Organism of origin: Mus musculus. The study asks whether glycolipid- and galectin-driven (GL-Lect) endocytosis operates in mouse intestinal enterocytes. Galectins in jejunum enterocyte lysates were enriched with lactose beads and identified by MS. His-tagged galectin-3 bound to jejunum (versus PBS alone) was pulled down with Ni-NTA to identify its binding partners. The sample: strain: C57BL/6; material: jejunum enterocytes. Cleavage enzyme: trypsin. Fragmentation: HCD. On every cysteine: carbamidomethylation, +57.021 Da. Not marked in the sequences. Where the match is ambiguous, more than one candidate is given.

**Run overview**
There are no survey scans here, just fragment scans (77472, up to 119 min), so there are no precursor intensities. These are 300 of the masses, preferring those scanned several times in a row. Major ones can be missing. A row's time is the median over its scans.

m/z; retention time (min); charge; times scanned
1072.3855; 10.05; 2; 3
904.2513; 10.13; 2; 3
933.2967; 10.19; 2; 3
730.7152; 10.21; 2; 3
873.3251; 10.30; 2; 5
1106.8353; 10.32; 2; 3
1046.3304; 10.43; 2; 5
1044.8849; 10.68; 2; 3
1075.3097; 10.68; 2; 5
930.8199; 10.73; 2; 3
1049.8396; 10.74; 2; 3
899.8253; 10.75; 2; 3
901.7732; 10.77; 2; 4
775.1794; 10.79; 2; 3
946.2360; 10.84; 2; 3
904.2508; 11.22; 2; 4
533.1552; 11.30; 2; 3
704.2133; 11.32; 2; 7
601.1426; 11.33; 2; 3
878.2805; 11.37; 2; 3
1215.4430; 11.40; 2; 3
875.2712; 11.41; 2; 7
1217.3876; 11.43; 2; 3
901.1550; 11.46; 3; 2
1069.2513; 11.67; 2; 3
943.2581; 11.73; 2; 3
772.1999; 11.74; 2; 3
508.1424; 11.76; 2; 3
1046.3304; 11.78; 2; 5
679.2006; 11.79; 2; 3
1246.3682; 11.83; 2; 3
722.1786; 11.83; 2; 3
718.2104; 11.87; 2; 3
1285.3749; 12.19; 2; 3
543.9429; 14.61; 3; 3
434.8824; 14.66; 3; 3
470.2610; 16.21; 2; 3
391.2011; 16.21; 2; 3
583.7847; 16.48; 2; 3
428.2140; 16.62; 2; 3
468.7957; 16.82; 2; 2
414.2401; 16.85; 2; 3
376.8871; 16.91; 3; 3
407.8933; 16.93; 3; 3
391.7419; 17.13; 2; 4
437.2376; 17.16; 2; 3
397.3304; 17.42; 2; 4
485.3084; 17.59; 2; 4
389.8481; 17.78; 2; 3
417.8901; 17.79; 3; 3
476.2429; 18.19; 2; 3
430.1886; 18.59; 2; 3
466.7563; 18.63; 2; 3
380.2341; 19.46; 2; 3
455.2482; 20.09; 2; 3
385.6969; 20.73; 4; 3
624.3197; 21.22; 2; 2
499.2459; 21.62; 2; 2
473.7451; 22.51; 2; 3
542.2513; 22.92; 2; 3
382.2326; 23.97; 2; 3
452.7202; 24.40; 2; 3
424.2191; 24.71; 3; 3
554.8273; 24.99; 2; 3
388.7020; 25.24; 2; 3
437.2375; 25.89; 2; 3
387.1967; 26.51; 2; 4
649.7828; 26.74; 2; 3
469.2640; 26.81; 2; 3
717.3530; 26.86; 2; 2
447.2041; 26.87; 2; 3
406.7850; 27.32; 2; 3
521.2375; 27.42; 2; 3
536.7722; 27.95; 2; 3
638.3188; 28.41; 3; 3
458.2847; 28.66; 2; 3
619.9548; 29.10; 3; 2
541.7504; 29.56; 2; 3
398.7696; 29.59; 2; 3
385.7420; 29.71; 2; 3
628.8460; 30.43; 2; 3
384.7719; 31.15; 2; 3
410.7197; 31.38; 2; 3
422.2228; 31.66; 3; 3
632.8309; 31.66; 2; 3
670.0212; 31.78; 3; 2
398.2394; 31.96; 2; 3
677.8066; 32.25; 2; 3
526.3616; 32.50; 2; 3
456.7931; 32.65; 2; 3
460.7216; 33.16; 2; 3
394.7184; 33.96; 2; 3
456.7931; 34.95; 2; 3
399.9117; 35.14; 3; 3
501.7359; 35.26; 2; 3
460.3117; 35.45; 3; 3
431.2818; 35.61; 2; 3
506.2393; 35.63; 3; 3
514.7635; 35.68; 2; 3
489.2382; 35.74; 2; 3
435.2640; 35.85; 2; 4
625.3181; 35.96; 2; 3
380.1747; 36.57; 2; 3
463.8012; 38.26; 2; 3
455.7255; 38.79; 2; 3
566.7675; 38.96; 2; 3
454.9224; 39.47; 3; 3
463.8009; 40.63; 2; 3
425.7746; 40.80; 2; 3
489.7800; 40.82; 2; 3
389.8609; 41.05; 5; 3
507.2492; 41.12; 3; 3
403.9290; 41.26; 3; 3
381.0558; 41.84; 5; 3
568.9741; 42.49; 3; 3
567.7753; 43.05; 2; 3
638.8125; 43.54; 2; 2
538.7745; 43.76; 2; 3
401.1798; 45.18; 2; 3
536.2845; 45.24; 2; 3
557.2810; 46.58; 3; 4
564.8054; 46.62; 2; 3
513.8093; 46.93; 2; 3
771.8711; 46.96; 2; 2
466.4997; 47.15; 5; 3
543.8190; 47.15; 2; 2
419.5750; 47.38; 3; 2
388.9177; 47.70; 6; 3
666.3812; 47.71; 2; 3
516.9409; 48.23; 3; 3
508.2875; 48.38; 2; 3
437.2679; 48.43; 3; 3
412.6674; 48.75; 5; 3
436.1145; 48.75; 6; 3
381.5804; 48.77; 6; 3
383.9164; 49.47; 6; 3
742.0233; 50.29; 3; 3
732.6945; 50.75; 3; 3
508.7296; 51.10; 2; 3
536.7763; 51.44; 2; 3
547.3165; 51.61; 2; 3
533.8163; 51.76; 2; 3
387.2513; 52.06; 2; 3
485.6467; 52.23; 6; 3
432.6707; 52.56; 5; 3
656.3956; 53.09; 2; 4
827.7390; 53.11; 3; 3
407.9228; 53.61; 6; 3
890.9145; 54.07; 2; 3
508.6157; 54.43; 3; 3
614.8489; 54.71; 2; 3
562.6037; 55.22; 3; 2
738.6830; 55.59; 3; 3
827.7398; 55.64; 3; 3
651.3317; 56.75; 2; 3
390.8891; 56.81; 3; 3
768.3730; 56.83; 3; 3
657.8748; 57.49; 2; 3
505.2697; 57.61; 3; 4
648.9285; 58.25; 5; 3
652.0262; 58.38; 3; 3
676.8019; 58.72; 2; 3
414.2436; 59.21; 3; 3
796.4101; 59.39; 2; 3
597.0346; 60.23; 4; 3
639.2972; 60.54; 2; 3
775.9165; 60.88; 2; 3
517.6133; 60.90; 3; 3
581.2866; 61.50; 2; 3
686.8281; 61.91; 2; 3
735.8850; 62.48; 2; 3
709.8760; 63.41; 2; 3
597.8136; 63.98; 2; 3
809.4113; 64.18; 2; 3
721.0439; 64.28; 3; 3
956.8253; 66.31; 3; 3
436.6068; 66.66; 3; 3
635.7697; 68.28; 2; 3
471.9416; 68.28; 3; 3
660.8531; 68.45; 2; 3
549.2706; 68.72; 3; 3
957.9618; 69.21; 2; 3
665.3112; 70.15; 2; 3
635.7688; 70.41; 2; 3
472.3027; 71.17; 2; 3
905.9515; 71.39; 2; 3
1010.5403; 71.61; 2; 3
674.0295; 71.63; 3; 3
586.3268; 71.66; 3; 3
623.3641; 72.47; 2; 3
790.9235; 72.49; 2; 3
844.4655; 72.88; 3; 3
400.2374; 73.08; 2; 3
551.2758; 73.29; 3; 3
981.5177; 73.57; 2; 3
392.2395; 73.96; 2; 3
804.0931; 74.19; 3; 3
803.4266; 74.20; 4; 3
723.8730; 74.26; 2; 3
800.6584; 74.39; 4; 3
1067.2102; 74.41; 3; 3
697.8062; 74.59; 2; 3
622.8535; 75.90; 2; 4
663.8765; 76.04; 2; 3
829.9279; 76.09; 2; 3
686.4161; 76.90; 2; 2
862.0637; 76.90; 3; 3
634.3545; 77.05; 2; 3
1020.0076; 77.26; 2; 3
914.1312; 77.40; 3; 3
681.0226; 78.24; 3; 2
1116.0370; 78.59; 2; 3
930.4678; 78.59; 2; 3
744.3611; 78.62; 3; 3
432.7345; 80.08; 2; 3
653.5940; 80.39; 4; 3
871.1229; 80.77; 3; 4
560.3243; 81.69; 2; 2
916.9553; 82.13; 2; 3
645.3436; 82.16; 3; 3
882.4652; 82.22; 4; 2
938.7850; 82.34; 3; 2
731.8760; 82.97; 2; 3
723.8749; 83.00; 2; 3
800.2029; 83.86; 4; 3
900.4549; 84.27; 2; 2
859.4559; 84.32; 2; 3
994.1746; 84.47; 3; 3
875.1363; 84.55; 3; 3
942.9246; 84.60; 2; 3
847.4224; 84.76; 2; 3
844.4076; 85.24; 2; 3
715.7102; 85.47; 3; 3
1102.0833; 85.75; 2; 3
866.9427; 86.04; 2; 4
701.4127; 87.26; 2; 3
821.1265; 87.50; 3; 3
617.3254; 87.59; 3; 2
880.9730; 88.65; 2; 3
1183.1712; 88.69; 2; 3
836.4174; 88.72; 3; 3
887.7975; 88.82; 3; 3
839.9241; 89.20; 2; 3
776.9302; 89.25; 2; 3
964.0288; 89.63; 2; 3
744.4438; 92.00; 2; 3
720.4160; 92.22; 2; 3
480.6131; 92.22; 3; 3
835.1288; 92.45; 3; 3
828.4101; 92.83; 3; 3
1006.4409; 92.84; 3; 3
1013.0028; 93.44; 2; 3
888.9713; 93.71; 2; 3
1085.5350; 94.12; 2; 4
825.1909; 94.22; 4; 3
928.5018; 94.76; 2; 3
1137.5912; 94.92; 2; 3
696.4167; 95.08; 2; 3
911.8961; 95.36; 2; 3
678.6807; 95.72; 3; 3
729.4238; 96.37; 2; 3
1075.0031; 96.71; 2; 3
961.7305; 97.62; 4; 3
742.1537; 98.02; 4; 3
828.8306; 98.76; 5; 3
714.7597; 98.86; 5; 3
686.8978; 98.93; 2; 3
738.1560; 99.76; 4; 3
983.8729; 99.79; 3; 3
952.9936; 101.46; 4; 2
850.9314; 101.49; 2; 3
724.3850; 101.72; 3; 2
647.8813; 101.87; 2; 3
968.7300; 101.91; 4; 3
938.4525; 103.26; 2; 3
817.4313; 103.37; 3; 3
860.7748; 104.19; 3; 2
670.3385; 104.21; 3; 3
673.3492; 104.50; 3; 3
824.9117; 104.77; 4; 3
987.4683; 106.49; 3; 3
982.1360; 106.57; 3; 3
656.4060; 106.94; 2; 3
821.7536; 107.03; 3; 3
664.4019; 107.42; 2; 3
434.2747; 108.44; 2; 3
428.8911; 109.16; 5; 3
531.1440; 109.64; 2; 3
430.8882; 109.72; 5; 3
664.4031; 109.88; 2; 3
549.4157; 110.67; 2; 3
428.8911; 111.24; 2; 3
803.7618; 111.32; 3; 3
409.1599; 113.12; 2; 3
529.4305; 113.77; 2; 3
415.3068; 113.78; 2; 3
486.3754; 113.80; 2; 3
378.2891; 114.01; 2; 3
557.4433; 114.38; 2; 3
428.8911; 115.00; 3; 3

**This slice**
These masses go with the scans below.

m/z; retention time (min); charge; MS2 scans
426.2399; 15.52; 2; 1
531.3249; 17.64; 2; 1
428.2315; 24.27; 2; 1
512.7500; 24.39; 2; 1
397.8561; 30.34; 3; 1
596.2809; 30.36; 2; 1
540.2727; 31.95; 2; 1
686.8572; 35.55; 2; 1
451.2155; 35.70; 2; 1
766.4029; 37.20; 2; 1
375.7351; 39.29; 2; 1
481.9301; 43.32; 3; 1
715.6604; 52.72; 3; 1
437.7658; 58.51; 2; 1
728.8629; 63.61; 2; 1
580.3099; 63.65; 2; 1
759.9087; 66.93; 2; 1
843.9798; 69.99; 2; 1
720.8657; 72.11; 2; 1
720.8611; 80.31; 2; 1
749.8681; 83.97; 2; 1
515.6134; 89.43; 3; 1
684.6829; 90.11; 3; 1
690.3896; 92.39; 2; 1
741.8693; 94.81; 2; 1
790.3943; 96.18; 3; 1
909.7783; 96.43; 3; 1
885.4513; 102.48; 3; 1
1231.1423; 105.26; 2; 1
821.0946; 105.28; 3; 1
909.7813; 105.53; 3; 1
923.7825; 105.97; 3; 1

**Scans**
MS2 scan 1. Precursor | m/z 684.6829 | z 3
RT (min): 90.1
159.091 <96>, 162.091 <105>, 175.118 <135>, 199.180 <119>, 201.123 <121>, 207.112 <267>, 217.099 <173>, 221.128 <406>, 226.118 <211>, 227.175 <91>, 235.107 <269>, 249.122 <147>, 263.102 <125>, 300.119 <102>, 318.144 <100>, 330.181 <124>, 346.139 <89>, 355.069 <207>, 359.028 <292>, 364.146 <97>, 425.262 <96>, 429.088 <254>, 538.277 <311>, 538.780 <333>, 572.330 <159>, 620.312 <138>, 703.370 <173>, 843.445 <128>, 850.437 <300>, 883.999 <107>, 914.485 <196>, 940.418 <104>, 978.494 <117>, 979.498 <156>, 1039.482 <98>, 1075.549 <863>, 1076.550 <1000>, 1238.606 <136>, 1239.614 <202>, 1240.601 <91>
Best match: TFDFWKDVVAGIQHNFK
Posterior probability: 0.90
Annotation: 843.45: y7, 914.49: y8, 249.12: b2, 364.15: b3, 940.42: b7, 1039.48: b8, 346.14: b3-H2O, 221.13: a2, 159.09: Imm-W
Likely interfering peptide: FSETFSLYPQFMFHLR [z=3] - 175.12: y1, 235.11: b2, 425.26: y3, 572.33: y4, 703.37: y5, 850.44: y6, 978.49: y7, 1075.55: y8, 1238.61: y9

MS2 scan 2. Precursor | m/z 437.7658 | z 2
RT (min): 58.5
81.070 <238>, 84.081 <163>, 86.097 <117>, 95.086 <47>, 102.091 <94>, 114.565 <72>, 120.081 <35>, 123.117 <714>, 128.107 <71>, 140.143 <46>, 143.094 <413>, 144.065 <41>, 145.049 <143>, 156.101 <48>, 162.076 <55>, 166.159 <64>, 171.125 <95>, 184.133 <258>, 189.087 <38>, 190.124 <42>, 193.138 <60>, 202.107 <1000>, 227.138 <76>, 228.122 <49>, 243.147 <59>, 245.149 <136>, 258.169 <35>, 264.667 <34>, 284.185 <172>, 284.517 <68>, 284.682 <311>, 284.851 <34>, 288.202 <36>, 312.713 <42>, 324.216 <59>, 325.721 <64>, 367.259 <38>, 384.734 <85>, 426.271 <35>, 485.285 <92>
Best match: DTALLTLK
Posterior probability: 0.60
Annotation: 189.09: a2, 84.08: Imm-K-NH3, 86.10: Imm-L/I

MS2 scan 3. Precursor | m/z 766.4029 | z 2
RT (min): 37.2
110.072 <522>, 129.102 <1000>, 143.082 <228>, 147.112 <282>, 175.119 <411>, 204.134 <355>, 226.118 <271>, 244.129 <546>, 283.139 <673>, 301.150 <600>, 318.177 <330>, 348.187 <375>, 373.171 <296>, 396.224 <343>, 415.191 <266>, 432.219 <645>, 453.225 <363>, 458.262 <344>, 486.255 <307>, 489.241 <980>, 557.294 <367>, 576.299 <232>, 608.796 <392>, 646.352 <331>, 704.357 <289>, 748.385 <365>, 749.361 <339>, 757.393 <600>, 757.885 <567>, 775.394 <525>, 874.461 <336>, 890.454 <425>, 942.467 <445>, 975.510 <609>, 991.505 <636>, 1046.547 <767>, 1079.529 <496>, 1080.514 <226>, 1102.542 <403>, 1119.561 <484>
Best match: KDEIATVETINNGK
Posterior probability: 0.99
Annotation: 147.11: y1, 204.13: y2, 318.18: y3, 432.22: y4, 646.35: y6, 775.39: y7, 874.46: y8, 975.51: y9, 1046.55: y10, 244.13: b2, 373.17: b3, 486.26: b4, 557.29: b5, 129.10: y1-H2O, 301.15: y3-NH3, 415.19: y4-NH3, 226.12: b2-H2O, 458.26: a4, 757.39: precursor-H2O++, 757.89: precursor-NH3++

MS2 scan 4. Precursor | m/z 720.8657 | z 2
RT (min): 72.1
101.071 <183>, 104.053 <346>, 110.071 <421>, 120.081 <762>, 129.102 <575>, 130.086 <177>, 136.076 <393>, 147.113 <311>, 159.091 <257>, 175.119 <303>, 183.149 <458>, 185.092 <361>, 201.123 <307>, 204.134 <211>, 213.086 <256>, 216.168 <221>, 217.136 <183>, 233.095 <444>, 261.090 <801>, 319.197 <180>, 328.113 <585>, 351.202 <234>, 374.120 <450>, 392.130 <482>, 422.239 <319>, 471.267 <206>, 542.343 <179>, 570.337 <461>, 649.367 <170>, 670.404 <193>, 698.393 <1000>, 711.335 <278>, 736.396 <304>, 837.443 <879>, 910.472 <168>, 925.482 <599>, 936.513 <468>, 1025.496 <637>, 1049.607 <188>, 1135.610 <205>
Best match: EMMLVTSGAVAFGK
Posterior probability: 0.99
Annotation: 147.11: y1, 204.13: y2, 351.20: y3, 422.24: y4, 649.37: y7, 736.40: y8, 837.44: y9, 936.51: y10, 1049.61: y11, 261.09: b2, 392.13: b3, 129.10: y1-H2O, 130.09: y1-NH3, 374.12: b3-H2O, 233.10: a2, 201.12: VT internal, 104.05: Imm-M, 120.08: Imm-F
Likely interfering peptide: RNVTVQPDDPISFMQLTAK [z=3] - 319.20: y3, 471.27: b4, 570.34: b5, 698.39: b6, 910.47: b8, 925.48: y8, 1025.50: b9, 1135.61: y10

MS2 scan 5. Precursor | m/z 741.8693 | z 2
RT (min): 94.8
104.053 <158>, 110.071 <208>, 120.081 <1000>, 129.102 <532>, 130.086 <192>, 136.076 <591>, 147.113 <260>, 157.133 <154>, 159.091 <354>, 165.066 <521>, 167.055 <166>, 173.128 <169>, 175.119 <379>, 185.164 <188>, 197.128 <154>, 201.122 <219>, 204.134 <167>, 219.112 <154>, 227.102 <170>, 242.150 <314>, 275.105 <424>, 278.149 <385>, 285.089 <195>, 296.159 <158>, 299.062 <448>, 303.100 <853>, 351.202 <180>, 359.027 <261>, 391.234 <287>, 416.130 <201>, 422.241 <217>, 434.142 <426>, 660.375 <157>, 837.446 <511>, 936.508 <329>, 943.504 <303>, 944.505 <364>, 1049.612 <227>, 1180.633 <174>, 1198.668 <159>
Relative to scan 4, this peptide measures about 42.01 Da heavier. The peaks in common include scan 4's y1, y2, y3, y4, y9, y10 and y11. Moved by the same mass: that scan's b2 to 303.10, b3 to 434.14.
Best match: [+42.0106]-EMMLVTSGAVAFGK
Posterior probability: 0.85
Annotation: 147.11: y1, 204.13: y2, 351.20: y3, 422.24: y4, 837.45: y9, 936.51: y10, 1049.61: y11, 1180.63: y12, 303.10: b2, 434.14: b3, 129.10: y1-H2O, 130.09: y1-NH3, 285.09: b2-H2O, 416.13: b3-H2O, 275.11: a2, 173.13: VT-CO internal, 201.12: VT internal, 219.11: AF internal, 242.15: AVA internal, 104.05: Imm-M, 120.08: Imm-F

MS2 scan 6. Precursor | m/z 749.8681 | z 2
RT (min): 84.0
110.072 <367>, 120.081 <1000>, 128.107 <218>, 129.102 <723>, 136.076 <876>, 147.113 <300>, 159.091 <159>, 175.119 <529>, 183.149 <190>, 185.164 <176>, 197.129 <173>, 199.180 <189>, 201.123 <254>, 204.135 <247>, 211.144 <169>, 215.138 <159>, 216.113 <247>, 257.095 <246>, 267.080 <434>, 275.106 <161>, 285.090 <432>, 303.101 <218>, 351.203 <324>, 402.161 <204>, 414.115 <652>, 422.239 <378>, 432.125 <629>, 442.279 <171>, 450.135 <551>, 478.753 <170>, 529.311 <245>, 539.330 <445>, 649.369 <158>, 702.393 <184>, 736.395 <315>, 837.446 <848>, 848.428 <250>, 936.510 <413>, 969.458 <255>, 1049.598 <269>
Relative to scan 5, the neutral mass is about 16.00 Da heavier. Shared peaks include that scan's b2, y1, y2, y3, y4, y9, y10 and y11. Moved by the same mass: that scan's b3 to 450.14.
Best match: [+42.0106]-EMM[+15.9949]LVTSGAVAFGK
Posterior probability: 0.80
Annotation: 147.11: y1, 204.14: y2, 351.20: y3, 422.24: y4, 649.37: y7, 736.40: y8, 837.45: y9, 936.51: y10, 1049.60: y11, 303.10: b2, 450.14: b3, 129.10: y1-H2O, 285.09: b2-H2O, 432.13: b3-H2O, 275.11: a2, 201.12: VT internal, 120.08: Imm-F

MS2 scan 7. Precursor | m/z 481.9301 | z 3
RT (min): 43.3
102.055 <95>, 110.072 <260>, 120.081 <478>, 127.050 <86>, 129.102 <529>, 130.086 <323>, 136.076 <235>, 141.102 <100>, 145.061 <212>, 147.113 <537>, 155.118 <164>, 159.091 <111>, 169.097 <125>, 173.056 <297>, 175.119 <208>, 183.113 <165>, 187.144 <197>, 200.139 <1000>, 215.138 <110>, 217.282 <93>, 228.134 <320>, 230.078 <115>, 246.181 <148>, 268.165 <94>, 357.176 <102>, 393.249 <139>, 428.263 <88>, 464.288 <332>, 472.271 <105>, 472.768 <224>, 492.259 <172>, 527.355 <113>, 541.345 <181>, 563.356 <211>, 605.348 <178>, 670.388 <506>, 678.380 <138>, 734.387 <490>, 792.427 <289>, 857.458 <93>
Best match: KANAVFEWHITK
Posterior probability: 0.60
Annotation: 147.11: y1, 200.14: b2, 129.10: y1-H2O, 130.09: y1-NH3, 183.11: b2-NH3, 102.06: Imm-E, 110.07: Imm-H, 120.08: Imm-F, 159.09: Imm-W

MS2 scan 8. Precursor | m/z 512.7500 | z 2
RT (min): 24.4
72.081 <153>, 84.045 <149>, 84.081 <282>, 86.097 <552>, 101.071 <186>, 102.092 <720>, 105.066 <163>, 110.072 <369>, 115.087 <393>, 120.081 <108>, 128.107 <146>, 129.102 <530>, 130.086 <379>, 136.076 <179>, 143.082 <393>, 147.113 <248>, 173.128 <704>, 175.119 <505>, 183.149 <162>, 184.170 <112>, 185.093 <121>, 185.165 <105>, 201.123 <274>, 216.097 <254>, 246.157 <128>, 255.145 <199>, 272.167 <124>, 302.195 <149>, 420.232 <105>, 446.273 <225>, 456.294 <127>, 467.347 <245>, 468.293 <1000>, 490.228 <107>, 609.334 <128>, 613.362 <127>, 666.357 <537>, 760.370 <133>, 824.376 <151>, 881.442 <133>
Best match: TVAAVM[+15.9949]TCR
Posterior probability: 0.50
Other candidates: TVTNDPSYK (0.05)
The fragments do not clearly separate these candidates.
Annotation, assuming the first: 175.12: y1, 824.38: y7, 201.12: b2, 173.13: a2, 72.08: Imm-V

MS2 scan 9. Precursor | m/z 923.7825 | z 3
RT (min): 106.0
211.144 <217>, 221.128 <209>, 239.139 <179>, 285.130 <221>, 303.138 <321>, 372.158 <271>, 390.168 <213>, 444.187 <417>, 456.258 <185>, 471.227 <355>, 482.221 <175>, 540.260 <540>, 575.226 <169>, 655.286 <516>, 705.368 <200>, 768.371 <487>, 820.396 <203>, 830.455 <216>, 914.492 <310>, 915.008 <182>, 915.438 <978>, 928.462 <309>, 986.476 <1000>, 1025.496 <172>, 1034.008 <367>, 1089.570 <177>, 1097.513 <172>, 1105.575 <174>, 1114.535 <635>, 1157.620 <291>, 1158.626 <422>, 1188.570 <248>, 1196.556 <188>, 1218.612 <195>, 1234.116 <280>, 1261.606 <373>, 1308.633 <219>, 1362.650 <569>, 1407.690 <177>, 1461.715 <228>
Best match: [+42.0106]-IM[+15.9949]SVVDPNHSGLVTFQAFIDFMSR
Posterior probability: 0.80
Annotation: 540.26: y4, 655.29: y5, 768.37: y6, 915.44: y7, 986.48: y8, 1114.54: y9, 1261.61: y10, 1362.65: y11, 1461.72: y12, 928.46: y16++, 1034.01: y18++, 1234.12: y22++, 303.14: b2, 390.17: b3, 1308.63: b12, 1407.69: b13, 1097.51: y9-NH3, 1025.50: y18-NH3++, 239.14: b2-CH4SO, 372.16: b3-H2O, 471.23: b4-H2O

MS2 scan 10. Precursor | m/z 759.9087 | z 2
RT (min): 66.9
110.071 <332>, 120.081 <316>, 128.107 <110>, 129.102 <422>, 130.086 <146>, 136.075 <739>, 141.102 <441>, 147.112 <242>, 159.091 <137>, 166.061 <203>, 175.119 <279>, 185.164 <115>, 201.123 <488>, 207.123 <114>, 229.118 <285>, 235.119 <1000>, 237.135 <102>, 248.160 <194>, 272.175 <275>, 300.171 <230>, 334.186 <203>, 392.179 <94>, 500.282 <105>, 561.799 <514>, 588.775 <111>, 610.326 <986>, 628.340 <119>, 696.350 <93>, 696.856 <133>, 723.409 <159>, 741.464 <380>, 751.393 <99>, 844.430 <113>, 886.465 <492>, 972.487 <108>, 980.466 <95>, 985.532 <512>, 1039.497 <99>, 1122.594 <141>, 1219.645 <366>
Best match: IWPHVYSFLQTK
Posterior probability: 0.99
Annotation: 147.11: y1, 248.16: y2, 886.47: y7, 985.53: y8, 1122.59: y9, 561.80: y9++, 1219.65: y10, 610.33: y10++, 300.17: b2, 129.10: y1-H2O, 130.09: y1-NH3, 272.18: a2, 751.39: precursor-NH3++, 207.12: PH-CO internal, 235.12: PH internal, 237.14: HV internal, 334.19: PHV internal, 110.07: Imm-H, 120.08: Imm-F, 136.08: Imm-Y, 159.09: Imm-W

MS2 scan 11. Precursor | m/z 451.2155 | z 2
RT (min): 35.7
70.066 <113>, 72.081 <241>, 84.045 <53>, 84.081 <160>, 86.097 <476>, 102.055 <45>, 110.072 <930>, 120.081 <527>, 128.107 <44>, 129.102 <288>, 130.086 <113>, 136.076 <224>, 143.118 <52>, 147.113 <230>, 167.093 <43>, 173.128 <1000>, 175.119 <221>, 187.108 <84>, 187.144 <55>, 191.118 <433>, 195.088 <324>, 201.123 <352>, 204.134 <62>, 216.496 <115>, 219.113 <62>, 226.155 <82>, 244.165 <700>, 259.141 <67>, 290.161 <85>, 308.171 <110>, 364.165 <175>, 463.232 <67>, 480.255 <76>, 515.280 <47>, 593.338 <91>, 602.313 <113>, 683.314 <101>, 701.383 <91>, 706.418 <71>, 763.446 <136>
Best match: AFGYVCGK
Posterior probability: 0.99
Annotation: 147.11: y1, 204.13: y2, 364.17: y3, 463.23: y4, 683.31: y6, 219.11: b2, 129.10: y1-H2O, 130.09: y1-NH3, 187.11: y2-NH3, 191.12: a2, 72.08: Imm-V, 84.08: Imm-K-NH3, 120.08: Imm-F, 136.08: Imm-Y
Likely interfering peptide: HGIIGFTR [z=2] - 175.12: y1, 195.09: b2, 308.17: b3, 480.26: y4, 593.34: y5, 763.45: y7

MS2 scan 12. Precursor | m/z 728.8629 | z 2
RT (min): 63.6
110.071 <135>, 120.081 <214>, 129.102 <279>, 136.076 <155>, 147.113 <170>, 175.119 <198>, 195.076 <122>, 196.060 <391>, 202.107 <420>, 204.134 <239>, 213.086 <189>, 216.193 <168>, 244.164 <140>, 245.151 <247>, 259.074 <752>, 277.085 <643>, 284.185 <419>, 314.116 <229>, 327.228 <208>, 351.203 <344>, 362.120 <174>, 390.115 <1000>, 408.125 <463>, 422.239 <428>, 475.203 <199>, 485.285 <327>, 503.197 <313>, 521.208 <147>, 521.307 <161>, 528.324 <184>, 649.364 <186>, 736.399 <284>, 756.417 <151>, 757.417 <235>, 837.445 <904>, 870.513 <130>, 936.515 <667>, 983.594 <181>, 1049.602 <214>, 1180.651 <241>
Relative to scan 4, this peptide measures about 15.99 Da heavier. The peaks in common include scan 4's y2, y3, y4, y7, y8, y9, y10 and y11. Moved by the same mass: scan 4's b2 to 277.09, b3 to 408.13.
Best match: EM[+15.9949]MLVTSGAVAFGK
Posterior probability: 0.99
Annotation: 147.11: y1, 204.13: y2, 351.20: y3, 422.24: y4, 521.31: y5, 649.36: y7, 736.40: y8, 837.45: y9, 936.52: y10, 1049.60: y11, 277.09: b2, 408.13: b3, 521.21: b4, 129.10: y1-H2O, 213.09: b2-CH4SO, 259.07: b2-H2O, 390.12: b3-H2O, 503.20: b4-H2O, 120.08: Imm-F

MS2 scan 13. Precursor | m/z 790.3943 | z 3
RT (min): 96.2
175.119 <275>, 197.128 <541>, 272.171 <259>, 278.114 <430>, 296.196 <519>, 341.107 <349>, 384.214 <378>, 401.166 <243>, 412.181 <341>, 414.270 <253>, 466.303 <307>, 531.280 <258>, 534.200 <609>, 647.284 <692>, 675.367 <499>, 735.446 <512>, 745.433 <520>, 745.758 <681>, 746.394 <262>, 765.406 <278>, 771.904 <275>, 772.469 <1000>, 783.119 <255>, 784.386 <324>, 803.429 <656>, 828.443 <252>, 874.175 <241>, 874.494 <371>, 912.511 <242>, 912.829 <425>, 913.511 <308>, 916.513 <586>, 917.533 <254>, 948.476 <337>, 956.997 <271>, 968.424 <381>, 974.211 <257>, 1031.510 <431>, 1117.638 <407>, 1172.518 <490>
Best match: QDNVQELAQQAIHEFQETLK
Posterior probability: 0.90
Annotation: 765.41: y6, 1031.51: y8, 771.90: y13++, 828.44: y14++, 957.00: y16++, 948.48: y16-NH3++, 341.11: b3-NH3, 784.39: precursor-H2O+++

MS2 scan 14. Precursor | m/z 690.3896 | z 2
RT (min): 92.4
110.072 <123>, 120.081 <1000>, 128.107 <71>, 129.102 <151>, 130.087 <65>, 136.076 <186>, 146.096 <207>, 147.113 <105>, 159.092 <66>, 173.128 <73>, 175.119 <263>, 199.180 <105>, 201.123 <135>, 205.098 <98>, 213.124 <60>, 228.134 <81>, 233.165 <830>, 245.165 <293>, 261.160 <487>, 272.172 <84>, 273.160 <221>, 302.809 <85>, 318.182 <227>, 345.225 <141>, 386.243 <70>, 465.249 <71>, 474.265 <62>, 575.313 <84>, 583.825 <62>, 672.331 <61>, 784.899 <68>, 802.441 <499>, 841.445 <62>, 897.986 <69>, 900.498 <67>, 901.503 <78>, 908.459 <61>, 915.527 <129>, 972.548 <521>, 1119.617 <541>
Best match: FLFGLLNTEGLR
Posterior probability: 0.99
Annotation: 175.12: y1, 345.23: y3, 474.27: y4, 575.31: y5, 802.44: y7, 915.53: y8, 972.55: y9, 1119.62: y10, 261.16: b2, 465.25: b4, 672.33: y6-NH3, 233.17: a2, 205.10: FG internal, 228.13: LN internal, 318.18: LFG internal, 120.08: Imm-F

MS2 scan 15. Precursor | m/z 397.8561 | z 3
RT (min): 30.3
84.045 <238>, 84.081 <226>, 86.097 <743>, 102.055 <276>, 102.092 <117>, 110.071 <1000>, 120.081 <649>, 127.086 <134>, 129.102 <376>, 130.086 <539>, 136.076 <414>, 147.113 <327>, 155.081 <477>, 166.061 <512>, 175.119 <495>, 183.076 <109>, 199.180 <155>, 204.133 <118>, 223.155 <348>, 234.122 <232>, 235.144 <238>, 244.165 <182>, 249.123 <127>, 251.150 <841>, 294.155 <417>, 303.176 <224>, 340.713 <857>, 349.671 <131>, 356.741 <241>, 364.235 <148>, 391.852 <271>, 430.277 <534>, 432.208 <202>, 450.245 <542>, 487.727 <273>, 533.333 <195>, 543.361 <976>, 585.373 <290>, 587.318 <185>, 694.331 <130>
Best match: QAEFEHFQR
Posterior probability: 0.99
Annotation: 175.12: y1, 303.18: y2, 450.25: y3, 294.16: y4++, 432.21: y6++, 349.67: y5-H2O++, 487.73: y7-H2O++, 183.08: b2-NH3, 391.85: precursor-H2O+++, 84.05: Imm-E-H2O, 102.06: Imm-E, 110.07: Imm-H, 120.08: Imm-F

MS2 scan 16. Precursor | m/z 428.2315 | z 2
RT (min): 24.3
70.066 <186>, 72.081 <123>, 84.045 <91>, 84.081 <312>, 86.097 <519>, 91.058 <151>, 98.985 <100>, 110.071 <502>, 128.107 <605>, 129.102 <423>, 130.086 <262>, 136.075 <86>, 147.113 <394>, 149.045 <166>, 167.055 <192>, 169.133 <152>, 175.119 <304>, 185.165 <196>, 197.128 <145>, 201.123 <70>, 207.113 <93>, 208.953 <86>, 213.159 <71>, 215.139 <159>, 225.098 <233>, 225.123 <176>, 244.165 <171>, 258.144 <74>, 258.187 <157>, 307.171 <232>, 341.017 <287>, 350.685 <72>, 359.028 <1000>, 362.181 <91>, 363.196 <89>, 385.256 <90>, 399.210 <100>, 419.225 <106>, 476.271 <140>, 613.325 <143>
Best match: [+42.0106]-LSHSIEK
Posterior probability: 0.85
Annotation: 147.11: y1, 476.27: y4, 613.33: y5, 307.17: y5++, 350.69: y6++, 129.10: y1-H2O, 130.09: y1-NH3, 258.14: y2-H2O, 225.12: b2-H2O, 362.18: b3-H2O, 128.11: a1, 215.14: a2, 419.23: precursor-H2O++, 201.12: SI internal, 225.10: SH internal, 84.05: Imm-E-H2O, 84.08: Imm-K-NH3, 86.10: Imm-L/I, 110.07: Imm-H

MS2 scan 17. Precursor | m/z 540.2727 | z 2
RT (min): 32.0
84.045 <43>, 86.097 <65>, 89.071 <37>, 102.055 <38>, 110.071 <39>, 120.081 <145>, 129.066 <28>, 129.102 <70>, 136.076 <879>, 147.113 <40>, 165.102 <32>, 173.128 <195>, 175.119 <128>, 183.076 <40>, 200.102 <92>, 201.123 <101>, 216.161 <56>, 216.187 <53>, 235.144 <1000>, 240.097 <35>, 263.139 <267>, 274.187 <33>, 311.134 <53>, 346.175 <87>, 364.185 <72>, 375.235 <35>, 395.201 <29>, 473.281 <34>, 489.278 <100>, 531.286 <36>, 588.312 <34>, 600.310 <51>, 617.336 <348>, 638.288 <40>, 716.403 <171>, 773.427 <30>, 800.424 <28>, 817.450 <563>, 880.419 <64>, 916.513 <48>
Best match: no peptide assigned

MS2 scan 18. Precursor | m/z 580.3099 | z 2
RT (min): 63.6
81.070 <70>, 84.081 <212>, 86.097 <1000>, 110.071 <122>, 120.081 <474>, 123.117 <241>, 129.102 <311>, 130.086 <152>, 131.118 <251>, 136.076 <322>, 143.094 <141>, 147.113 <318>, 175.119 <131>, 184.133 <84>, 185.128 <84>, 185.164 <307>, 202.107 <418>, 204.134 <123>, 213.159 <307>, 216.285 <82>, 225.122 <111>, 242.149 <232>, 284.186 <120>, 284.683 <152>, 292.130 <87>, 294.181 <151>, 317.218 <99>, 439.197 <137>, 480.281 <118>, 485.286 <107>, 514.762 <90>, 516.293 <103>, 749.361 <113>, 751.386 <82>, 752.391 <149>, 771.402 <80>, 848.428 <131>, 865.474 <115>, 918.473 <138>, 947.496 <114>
Best match: IQFYQYLGK
Posterior probability: 0.99
Annotation: 147.11: y1, 204.13: y2, 317.22: y3, 480.28: y4, 771.40: y6, 918.47: y7, 242.15: b2, 129.10: y1-H2O, 130.09: y1-NH3, 225.12: b2-NH3, 292.13: YQ internal, 439.20: QFY internal, 84.08: Imm-K-NH3, 86.10: Imm-L/I, 120.08: Imm-F, 136.08: Imm-Y

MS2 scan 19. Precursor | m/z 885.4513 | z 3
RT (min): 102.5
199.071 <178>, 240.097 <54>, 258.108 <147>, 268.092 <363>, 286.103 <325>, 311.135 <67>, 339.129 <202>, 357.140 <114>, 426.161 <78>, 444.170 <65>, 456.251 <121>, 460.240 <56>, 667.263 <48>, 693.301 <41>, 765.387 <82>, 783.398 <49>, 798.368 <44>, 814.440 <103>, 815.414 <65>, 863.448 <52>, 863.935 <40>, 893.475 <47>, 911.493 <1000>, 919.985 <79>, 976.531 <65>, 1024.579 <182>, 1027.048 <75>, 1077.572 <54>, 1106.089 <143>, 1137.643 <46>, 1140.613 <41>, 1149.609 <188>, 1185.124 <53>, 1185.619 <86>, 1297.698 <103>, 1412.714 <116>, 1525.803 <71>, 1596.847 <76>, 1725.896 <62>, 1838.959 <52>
Best match: unassigned

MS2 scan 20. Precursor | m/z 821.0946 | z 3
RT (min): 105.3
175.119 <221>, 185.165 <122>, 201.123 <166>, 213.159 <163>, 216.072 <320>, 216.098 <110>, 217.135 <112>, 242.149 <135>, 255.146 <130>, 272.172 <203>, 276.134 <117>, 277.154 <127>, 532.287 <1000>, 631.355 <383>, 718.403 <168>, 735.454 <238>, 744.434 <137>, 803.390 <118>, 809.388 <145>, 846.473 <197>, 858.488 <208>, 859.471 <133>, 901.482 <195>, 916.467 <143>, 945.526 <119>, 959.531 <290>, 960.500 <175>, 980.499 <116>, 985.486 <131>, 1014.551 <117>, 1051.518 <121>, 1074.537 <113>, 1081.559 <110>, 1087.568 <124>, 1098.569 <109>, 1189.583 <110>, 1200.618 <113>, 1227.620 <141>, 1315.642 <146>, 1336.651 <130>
Best match: FEGPLNVDLIEFQTNLVPYPR
Posterior probability: 0.99
Annotation: 175.12: y1, 272.17: y2, 532.29: y4, 631.36: y5, 744.43: y6, 858.49: y7, 959.53: y8, 1087.57: y9, 985.49: b9, 1098.57: b10, 1227.62: b11, 255.15: y2-NH3, 1081.56: b10-NH3, 185.17: LV-CO internal, 213.16: LV internal, 216.10: TN internal, 276.13: FQ internal

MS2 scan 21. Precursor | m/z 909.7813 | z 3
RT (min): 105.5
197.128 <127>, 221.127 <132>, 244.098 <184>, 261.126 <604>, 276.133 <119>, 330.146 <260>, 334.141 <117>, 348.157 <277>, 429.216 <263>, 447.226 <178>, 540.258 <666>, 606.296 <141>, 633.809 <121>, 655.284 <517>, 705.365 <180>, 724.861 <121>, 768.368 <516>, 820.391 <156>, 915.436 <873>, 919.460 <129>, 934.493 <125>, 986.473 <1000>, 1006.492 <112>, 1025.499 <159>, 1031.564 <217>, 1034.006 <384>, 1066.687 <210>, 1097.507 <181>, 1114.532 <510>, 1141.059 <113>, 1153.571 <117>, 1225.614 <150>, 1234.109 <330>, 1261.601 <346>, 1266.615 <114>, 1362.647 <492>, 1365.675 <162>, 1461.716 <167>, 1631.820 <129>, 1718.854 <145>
Best match: IM[+15.9949]SVVDPNHSGLVTFQAFIDFMSR
Posterior probability: 0.99
Annotation: 540.26: y4, 655.28: y5, 768.37: y6, 915.44: y7, 986.47: y8, 1114.53: y9, 1261.60: y10, 1362.65: y11, 1461.72: y12, 1631.82: y14, 1718.85: y15, 1034.01: y18++, 1141.06: y20++, 1234.11: y22++, 261.13: b2, 348.16: b3, 447.23: b4, 1266.62: b12, 633.81: b12++, 1365.68: b13, 1097.51: y9-NH3, 919.46: y16-H2O++, 1025.50: y18-NH3++, 197.13: b2-CH4SO, 330.15: b3-H2O, 429.22: b4-H2O, 724.86: b14-H2O++, 276.13: FQ internal, 334.14: M[+15.9949]SV internal, 606.30: PNHSGL internal

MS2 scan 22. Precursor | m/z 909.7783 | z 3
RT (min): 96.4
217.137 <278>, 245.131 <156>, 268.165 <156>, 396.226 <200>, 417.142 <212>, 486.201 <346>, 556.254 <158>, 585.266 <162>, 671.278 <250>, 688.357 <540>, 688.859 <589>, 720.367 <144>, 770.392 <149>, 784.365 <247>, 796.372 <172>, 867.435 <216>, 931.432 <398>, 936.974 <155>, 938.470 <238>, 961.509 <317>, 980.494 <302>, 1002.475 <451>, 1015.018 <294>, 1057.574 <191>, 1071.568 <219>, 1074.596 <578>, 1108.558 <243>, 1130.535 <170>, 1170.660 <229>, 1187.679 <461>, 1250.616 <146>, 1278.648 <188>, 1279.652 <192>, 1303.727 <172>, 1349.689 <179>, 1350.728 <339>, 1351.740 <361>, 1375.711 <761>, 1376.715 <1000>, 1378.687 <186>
Best match: IMSVVDPNHSGLVTFQAFIDFM[+15.9949]SR
Posterior probability: 0.90
Annotation: 556.25: y4, 671.28: y5, 784.37: y6, 931.43: y7, 1002.48: y8, 1130.54: y9, 245.13: b2, 1250.62: b12, 1349.69: b13, 720.37: y6-CH4SO, 867.44: y7-CH4SO, 938.47: y8-CH4SO, 217.14: a2
Likely interfering peptide: QVEHPLLSGLLYPGLQALDEEYLK [z=3] - 796.37: y6, 961.51: b9, 980.49: y8, 1074.60: b10, 1108.56: y9, 1187.68: b11, 1278.65: y11, 1375.71: y12

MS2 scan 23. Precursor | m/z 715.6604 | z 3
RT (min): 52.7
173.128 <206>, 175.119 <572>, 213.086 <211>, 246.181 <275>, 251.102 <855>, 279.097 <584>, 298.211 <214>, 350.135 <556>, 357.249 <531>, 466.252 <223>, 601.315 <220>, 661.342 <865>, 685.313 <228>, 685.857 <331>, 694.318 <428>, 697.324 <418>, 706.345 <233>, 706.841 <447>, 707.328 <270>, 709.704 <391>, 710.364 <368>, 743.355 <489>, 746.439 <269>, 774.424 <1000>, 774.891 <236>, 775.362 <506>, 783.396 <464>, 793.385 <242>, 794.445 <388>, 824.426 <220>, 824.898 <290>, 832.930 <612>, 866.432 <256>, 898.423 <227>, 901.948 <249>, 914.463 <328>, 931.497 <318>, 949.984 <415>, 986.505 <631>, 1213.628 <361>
Best match: DYAFVHFSNREDAVEAM[+15.9949]K
Posterior probability: 0.90
Annotation: 706.84: y12++, 775.36: y13++, 824.90: y14++, 898.42: y15++, 279.10: b2, 350.14: b3, 866.43: y15-CH4SO++, 251.10: a2
Likely interfering peptide: RFTAQGLPDLNHSQVYAVK [z=3] - 246.18: y2, 661.34: b6, 774.42: b7, 794.45: y7, 931.50: y8, 986.51: b9

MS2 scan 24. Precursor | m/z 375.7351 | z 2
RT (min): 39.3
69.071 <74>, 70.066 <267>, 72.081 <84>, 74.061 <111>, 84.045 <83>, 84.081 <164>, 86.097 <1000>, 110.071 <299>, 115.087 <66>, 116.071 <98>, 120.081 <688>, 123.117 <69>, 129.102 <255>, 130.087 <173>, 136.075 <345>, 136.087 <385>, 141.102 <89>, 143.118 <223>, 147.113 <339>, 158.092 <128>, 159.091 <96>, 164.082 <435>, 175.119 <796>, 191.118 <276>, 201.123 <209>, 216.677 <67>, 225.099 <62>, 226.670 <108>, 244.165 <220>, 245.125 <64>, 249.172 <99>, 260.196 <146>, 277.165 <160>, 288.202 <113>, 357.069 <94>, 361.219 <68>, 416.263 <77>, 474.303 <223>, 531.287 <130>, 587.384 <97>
Best match: unassigned

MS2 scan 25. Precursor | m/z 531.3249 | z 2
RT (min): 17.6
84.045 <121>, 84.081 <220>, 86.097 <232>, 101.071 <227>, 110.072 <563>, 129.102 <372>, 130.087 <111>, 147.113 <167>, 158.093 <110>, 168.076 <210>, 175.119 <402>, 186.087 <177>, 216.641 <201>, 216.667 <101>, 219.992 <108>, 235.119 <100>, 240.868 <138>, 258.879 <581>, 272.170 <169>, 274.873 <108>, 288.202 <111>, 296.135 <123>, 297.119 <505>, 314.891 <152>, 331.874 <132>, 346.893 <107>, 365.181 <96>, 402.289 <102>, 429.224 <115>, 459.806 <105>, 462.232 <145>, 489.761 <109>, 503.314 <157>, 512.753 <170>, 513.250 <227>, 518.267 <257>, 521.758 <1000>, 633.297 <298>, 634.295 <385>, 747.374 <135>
Best match: unknown

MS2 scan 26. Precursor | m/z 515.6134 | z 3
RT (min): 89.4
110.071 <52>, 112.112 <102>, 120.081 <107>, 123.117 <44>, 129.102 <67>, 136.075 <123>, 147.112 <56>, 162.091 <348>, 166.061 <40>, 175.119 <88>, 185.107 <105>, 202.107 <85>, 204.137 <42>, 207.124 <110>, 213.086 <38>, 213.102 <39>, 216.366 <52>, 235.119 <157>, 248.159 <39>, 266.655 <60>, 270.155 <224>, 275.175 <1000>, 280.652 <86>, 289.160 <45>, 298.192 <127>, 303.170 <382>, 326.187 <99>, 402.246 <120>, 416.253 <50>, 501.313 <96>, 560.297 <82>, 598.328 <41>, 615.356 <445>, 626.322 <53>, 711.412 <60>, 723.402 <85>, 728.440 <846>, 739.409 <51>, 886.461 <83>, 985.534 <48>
Relative to scan 10, the neutral mass is about 26.02 Da heavier. The peaks in common include scan 10's y1, y2, y7 and y8. Shifted by that mass: scan 10's b2 to 326.19.
Best match: [+26.0157]-IWPHVYSFLQTK
Posterior probability: 0.70
Annotation: 147.11: y1, 248.16: y2, 723.40: y6, 886.46: y7, 985.53: y8, 326.19: b2, 560.30: b4, 280.65: b4++, 129.10: y1-H2O, 112.11: a1, 298.19: a2, 110.07: Imm-H, 120.08: Imm-F, 136.08: Imm-Y

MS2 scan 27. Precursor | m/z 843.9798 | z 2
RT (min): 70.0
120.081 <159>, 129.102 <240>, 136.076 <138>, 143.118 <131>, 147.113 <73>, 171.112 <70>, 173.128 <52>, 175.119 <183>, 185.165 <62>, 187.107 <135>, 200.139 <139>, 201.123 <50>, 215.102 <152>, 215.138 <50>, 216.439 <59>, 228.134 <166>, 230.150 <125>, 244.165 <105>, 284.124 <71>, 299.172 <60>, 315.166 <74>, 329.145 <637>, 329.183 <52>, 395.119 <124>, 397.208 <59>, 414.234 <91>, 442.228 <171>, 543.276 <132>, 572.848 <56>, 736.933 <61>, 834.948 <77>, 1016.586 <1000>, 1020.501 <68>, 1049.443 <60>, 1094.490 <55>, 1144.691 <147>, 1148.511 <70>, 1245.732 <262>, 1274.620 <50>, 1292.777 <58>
Best match: DVNITKPASVFVQLR
Posterior probability: 0.90
Annotation: 175.12: y1, 1016.59: y9, 1144.69: y10, 572.85: y10++, 1245.73: y11, 736.93: y13++, 215.10: b2, 329.15: b3, 442.23: b4, 543.28: b5, 187.11: a2, 414.23: a4, 200.14: NI-CO internal, 215.14: IT internal, 228.13: NI internal, 230.15: TK internal, 329.18: NIT internal, 120.08: Imm-F

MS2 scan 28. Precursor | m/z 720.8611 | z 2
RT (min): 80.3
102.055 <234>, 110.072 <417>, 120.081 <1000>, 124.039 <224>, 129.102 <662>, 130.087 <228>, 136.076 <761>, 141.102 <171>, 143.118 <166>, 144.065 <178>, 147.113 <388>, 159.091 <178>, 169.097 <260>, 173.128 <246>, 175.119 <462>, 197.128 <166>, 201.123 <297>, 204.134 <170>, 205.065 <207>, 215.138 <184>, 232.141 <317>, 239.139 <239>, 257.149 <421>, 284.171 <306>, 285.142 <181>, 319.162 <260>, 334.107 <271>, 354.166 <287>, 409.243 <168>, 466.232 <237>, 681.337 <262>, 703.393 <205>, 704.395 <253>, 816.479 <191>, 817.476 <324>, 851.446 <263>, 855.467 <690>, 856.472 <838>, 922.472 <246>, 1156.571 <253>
Best match: [+42.0106]-ELSFAAVSFYHK
Posterior probability: 0.60
Annotation: 147.11: y1, 284.17: y2, 681.34: y5, 851.45: y7, 922.47: y8, 1156.57: y10, 285.14: b2, 129.10: y1-H2O, 130.09: y1-NH3, 354.17: b3-H2O, 144.07: a1, 257.15: a2, 173.13: LS-CO internal, 201.12: LS internal, 102.06: Imm-E, 110.07: Imm-H, 120.08: Imm-F, 136.08: Imm-Y

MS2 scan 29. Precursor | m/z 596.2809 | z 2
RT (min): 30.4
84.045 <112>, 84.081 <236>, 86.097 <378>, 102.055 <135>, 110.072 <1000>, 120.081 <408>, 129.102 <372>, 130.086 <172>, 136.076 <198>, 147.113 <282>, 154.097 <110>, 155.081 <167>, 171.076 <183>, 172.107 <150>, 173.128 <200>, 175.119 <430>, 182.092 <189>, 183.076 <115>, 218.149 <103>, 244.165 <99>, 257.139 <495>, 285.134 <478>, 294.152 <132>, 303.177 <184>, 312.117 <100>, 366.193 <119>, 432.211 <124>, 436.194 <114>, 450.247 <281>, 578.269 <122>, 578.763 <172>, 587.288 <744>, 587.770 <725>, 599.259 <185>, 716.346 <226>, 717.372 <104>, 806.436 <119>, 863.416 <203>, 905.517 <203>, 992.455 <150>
Same neutral mass as scan 15, at another charge and at about the same time. Shared peaks include that scan's y1, y2, y3, y4++ and y6++.
Best match: QAEFEHFQR
Posterior probability: 0.99
Annotation: 175.12: y1, 303.18: y2, 450.25: y3, 294.15: y4++, 716.35: y5, 863.42: y6, 432.21: y6++, 992.46: y7, 182.09: b2-H2O, 183.08: b2-NH3, 312.12: b3-NH3, 436.19: b7-H2O++, 172.11: a2, 587.77: precursor-NH3++, 257.14: HF-CO internal, 285.13: HF internal, 84.05: Imm-E-H2O, 102.06: Imm-E, 110.07: Imm-H, 120.08: Imm-F

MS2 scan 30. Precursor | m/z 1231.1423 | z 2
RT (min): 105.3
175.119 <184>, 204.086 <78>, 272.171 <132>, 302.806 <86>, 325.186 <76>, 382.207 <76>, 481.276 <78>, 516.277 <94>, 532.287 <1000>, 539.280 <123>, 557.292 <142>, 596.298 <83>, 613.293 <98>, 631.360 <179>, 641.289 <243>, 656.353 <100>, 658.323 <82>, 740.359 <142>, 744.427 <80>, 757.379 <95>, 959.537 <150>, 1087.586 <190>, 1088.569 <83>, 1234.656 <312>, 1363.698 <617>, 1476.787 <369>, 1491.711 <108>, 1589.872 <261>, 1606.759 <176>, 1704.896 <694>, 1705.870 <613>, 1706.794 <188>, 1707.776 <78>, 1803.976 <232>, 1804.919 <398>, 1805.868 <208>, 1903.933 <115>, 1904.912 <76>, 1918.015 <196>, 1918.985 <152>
Same neutral mass as scan 20, in a different charge state and at about the same time. Recurring here: scan 20's y1, y2, y4, y5, y6, y8 and y9.
Best match: FEGPLNVDLIEFQTNLVPYPR
Posterior probability: 0.99
Annotation: 175.12: y1, 272.17: y2, 532.29: y4, 631.36: y5, 744.43: y6, 959.54: y8, 1087.59: y9, 1234.66: y10, 1363.70: y11, 1476.79: y12, 1589.87: y13, 1704.90: y14, 1803.98: y15, 1918.02: y16, 658.32: b6, 757.38: b7, 641.29: b6-NH3, 740.36: b7-NH3, 325.19: PLN internal, 382.21: GPLN internal, 539.28: PLNVD internal

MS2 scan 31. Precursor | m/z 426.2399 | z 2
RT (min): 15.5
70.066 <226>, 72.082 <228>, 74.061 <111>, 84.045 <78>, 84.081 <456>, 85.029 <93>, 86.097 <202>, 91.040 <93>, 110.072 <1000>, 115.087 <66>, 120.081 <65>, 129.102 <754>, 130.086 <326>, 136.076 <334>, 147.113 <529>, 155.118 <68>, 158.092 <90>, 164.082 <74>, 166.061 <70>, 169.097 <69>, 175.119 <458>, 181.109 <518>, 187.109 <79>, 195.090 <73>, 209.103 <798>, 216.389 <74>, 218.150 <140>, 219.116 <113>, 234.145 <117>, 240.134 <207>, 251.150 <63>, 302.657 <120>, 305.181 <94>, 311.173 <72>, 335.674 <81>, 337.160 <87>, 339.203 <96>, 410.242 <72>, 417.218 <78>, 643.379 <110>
Best match: HAPAAVASK
Posterior probability: 0.99
Annotation: 147.11: y1, 234.15: y2, 305.18: y3, 643.38: y7, 209.10: b2, 129.10: y1-H2O, 130.09: y1-NH3, 181.11: a2, 169.10: AP internal, 240.13: APA internal, 311.17: APAA internal, 339.20: PAAV internal, 410.24: PAAVA internal, 70.07: Imm-P, 72.08: Imm-V, 84.08: Imm-K-NH3, 110.07: Imm-H

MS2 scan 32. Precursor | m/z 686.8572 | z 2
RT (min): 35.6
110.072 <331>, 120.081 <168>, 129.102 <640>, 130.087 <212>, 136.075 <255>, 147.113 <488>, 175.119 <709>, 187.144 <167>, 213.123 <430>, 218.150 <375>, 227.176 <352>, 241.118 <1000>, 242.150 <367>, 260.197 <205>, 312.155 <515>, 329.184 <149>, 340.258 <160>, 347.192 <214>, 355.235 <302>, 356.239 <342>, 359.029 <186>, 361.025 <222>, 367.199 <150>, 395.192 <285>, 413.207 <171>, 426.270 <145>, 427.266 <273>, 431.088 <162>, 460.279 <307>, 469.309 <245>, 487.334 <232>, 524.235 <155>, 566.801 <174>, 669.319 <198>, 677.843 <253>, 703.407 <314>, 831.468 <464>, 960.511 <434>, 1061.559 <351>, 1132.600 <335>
Best match: [+26.0157]-VDATEQTDLAKR
Posterior probability: 0.85
Annotation: 175.12: y1, 487.33: y4, 703.41: y6, 831.47: y7, 960.51: y8, 1061.56: y9, 1132.60: y10, 566.80: y10++, 241.12: b2, 312.16: b3, 413.21: b4, 356.24: y3-H2O, 395.19: b4-H2O, 524.24: b5-H2O, 213.12: a2

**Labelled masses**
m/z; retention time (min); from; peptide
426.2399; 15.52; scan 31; HAPAAVASK
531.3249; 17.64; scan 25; unlabelled
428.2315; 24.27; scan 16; [+42.0106]-LSHSIEK
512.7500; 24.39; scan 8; TVAAVM[+15.9949]TCR (uncertain)
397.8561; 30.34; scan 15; QAEFEHFQR
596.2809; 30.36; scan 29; QAEFEHFQR
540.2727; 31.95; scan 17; unlabelled
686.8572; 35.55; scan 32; [+26.0157]-VDATEQTDLAKR
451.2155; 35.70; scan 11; AFGYVCGK
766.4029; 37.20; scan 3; KDEIATVETINNGK
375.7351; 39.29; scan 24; unlabelled
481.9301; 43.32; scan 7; KANAVFEWHITK (uncertain)
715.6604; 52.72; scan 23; DYAFVHFSNREDAVEAM[+15.9949]K
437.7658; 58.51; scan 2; DTALLTLK (uncertain)
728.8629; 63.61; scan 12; EM[+15.9949]MLVTSGAVAFGK
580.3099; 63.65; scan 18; IQFYQYLGK
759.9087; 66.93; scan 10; IWPHVYSFLQTK
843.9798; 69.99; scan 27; DVNITKPASVFVQLR
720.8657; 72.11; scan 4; EMMLVTSGAVAFGK
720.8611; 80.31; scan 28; [+42.0106]-ELSFAAVSFYHK (uncertain)
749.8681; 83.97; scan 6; [+42.0106]-EMM[+15.9949]LVTSGAVAFGK (uncertain)
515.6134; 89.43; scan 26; [+26.0157]-IWPHVYSFLQTK (uncertain)
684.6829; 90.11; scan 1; TFDFWKDVVAGIQHNFK
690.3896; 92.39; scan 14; FLFGLLNTEGLR
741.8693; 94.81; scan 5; [+42.0106]-EMMLVTSGAVAFGK
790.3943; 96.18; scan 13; QDNVQELAQQAIHEFQETLK
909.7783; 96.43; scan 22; IMSVVDPNHSGLVTFQAFIDFM[+15.9949]SR
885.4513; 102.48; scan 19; unlabelled
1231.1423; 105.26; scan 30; FEGPLNVDLIEFQTNLVPYPR
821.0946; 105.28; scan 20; FEGPLNVDLIEFQTNLVPYPR
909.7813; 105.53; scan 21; IM[+15.9949]SVVDPNHSGLVTFQAFIDFMSR
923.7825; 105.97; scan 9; [+42.0106]-IM[+15.9949]SVVDPNHSGLVTFQAFIDFMSR (uncertain)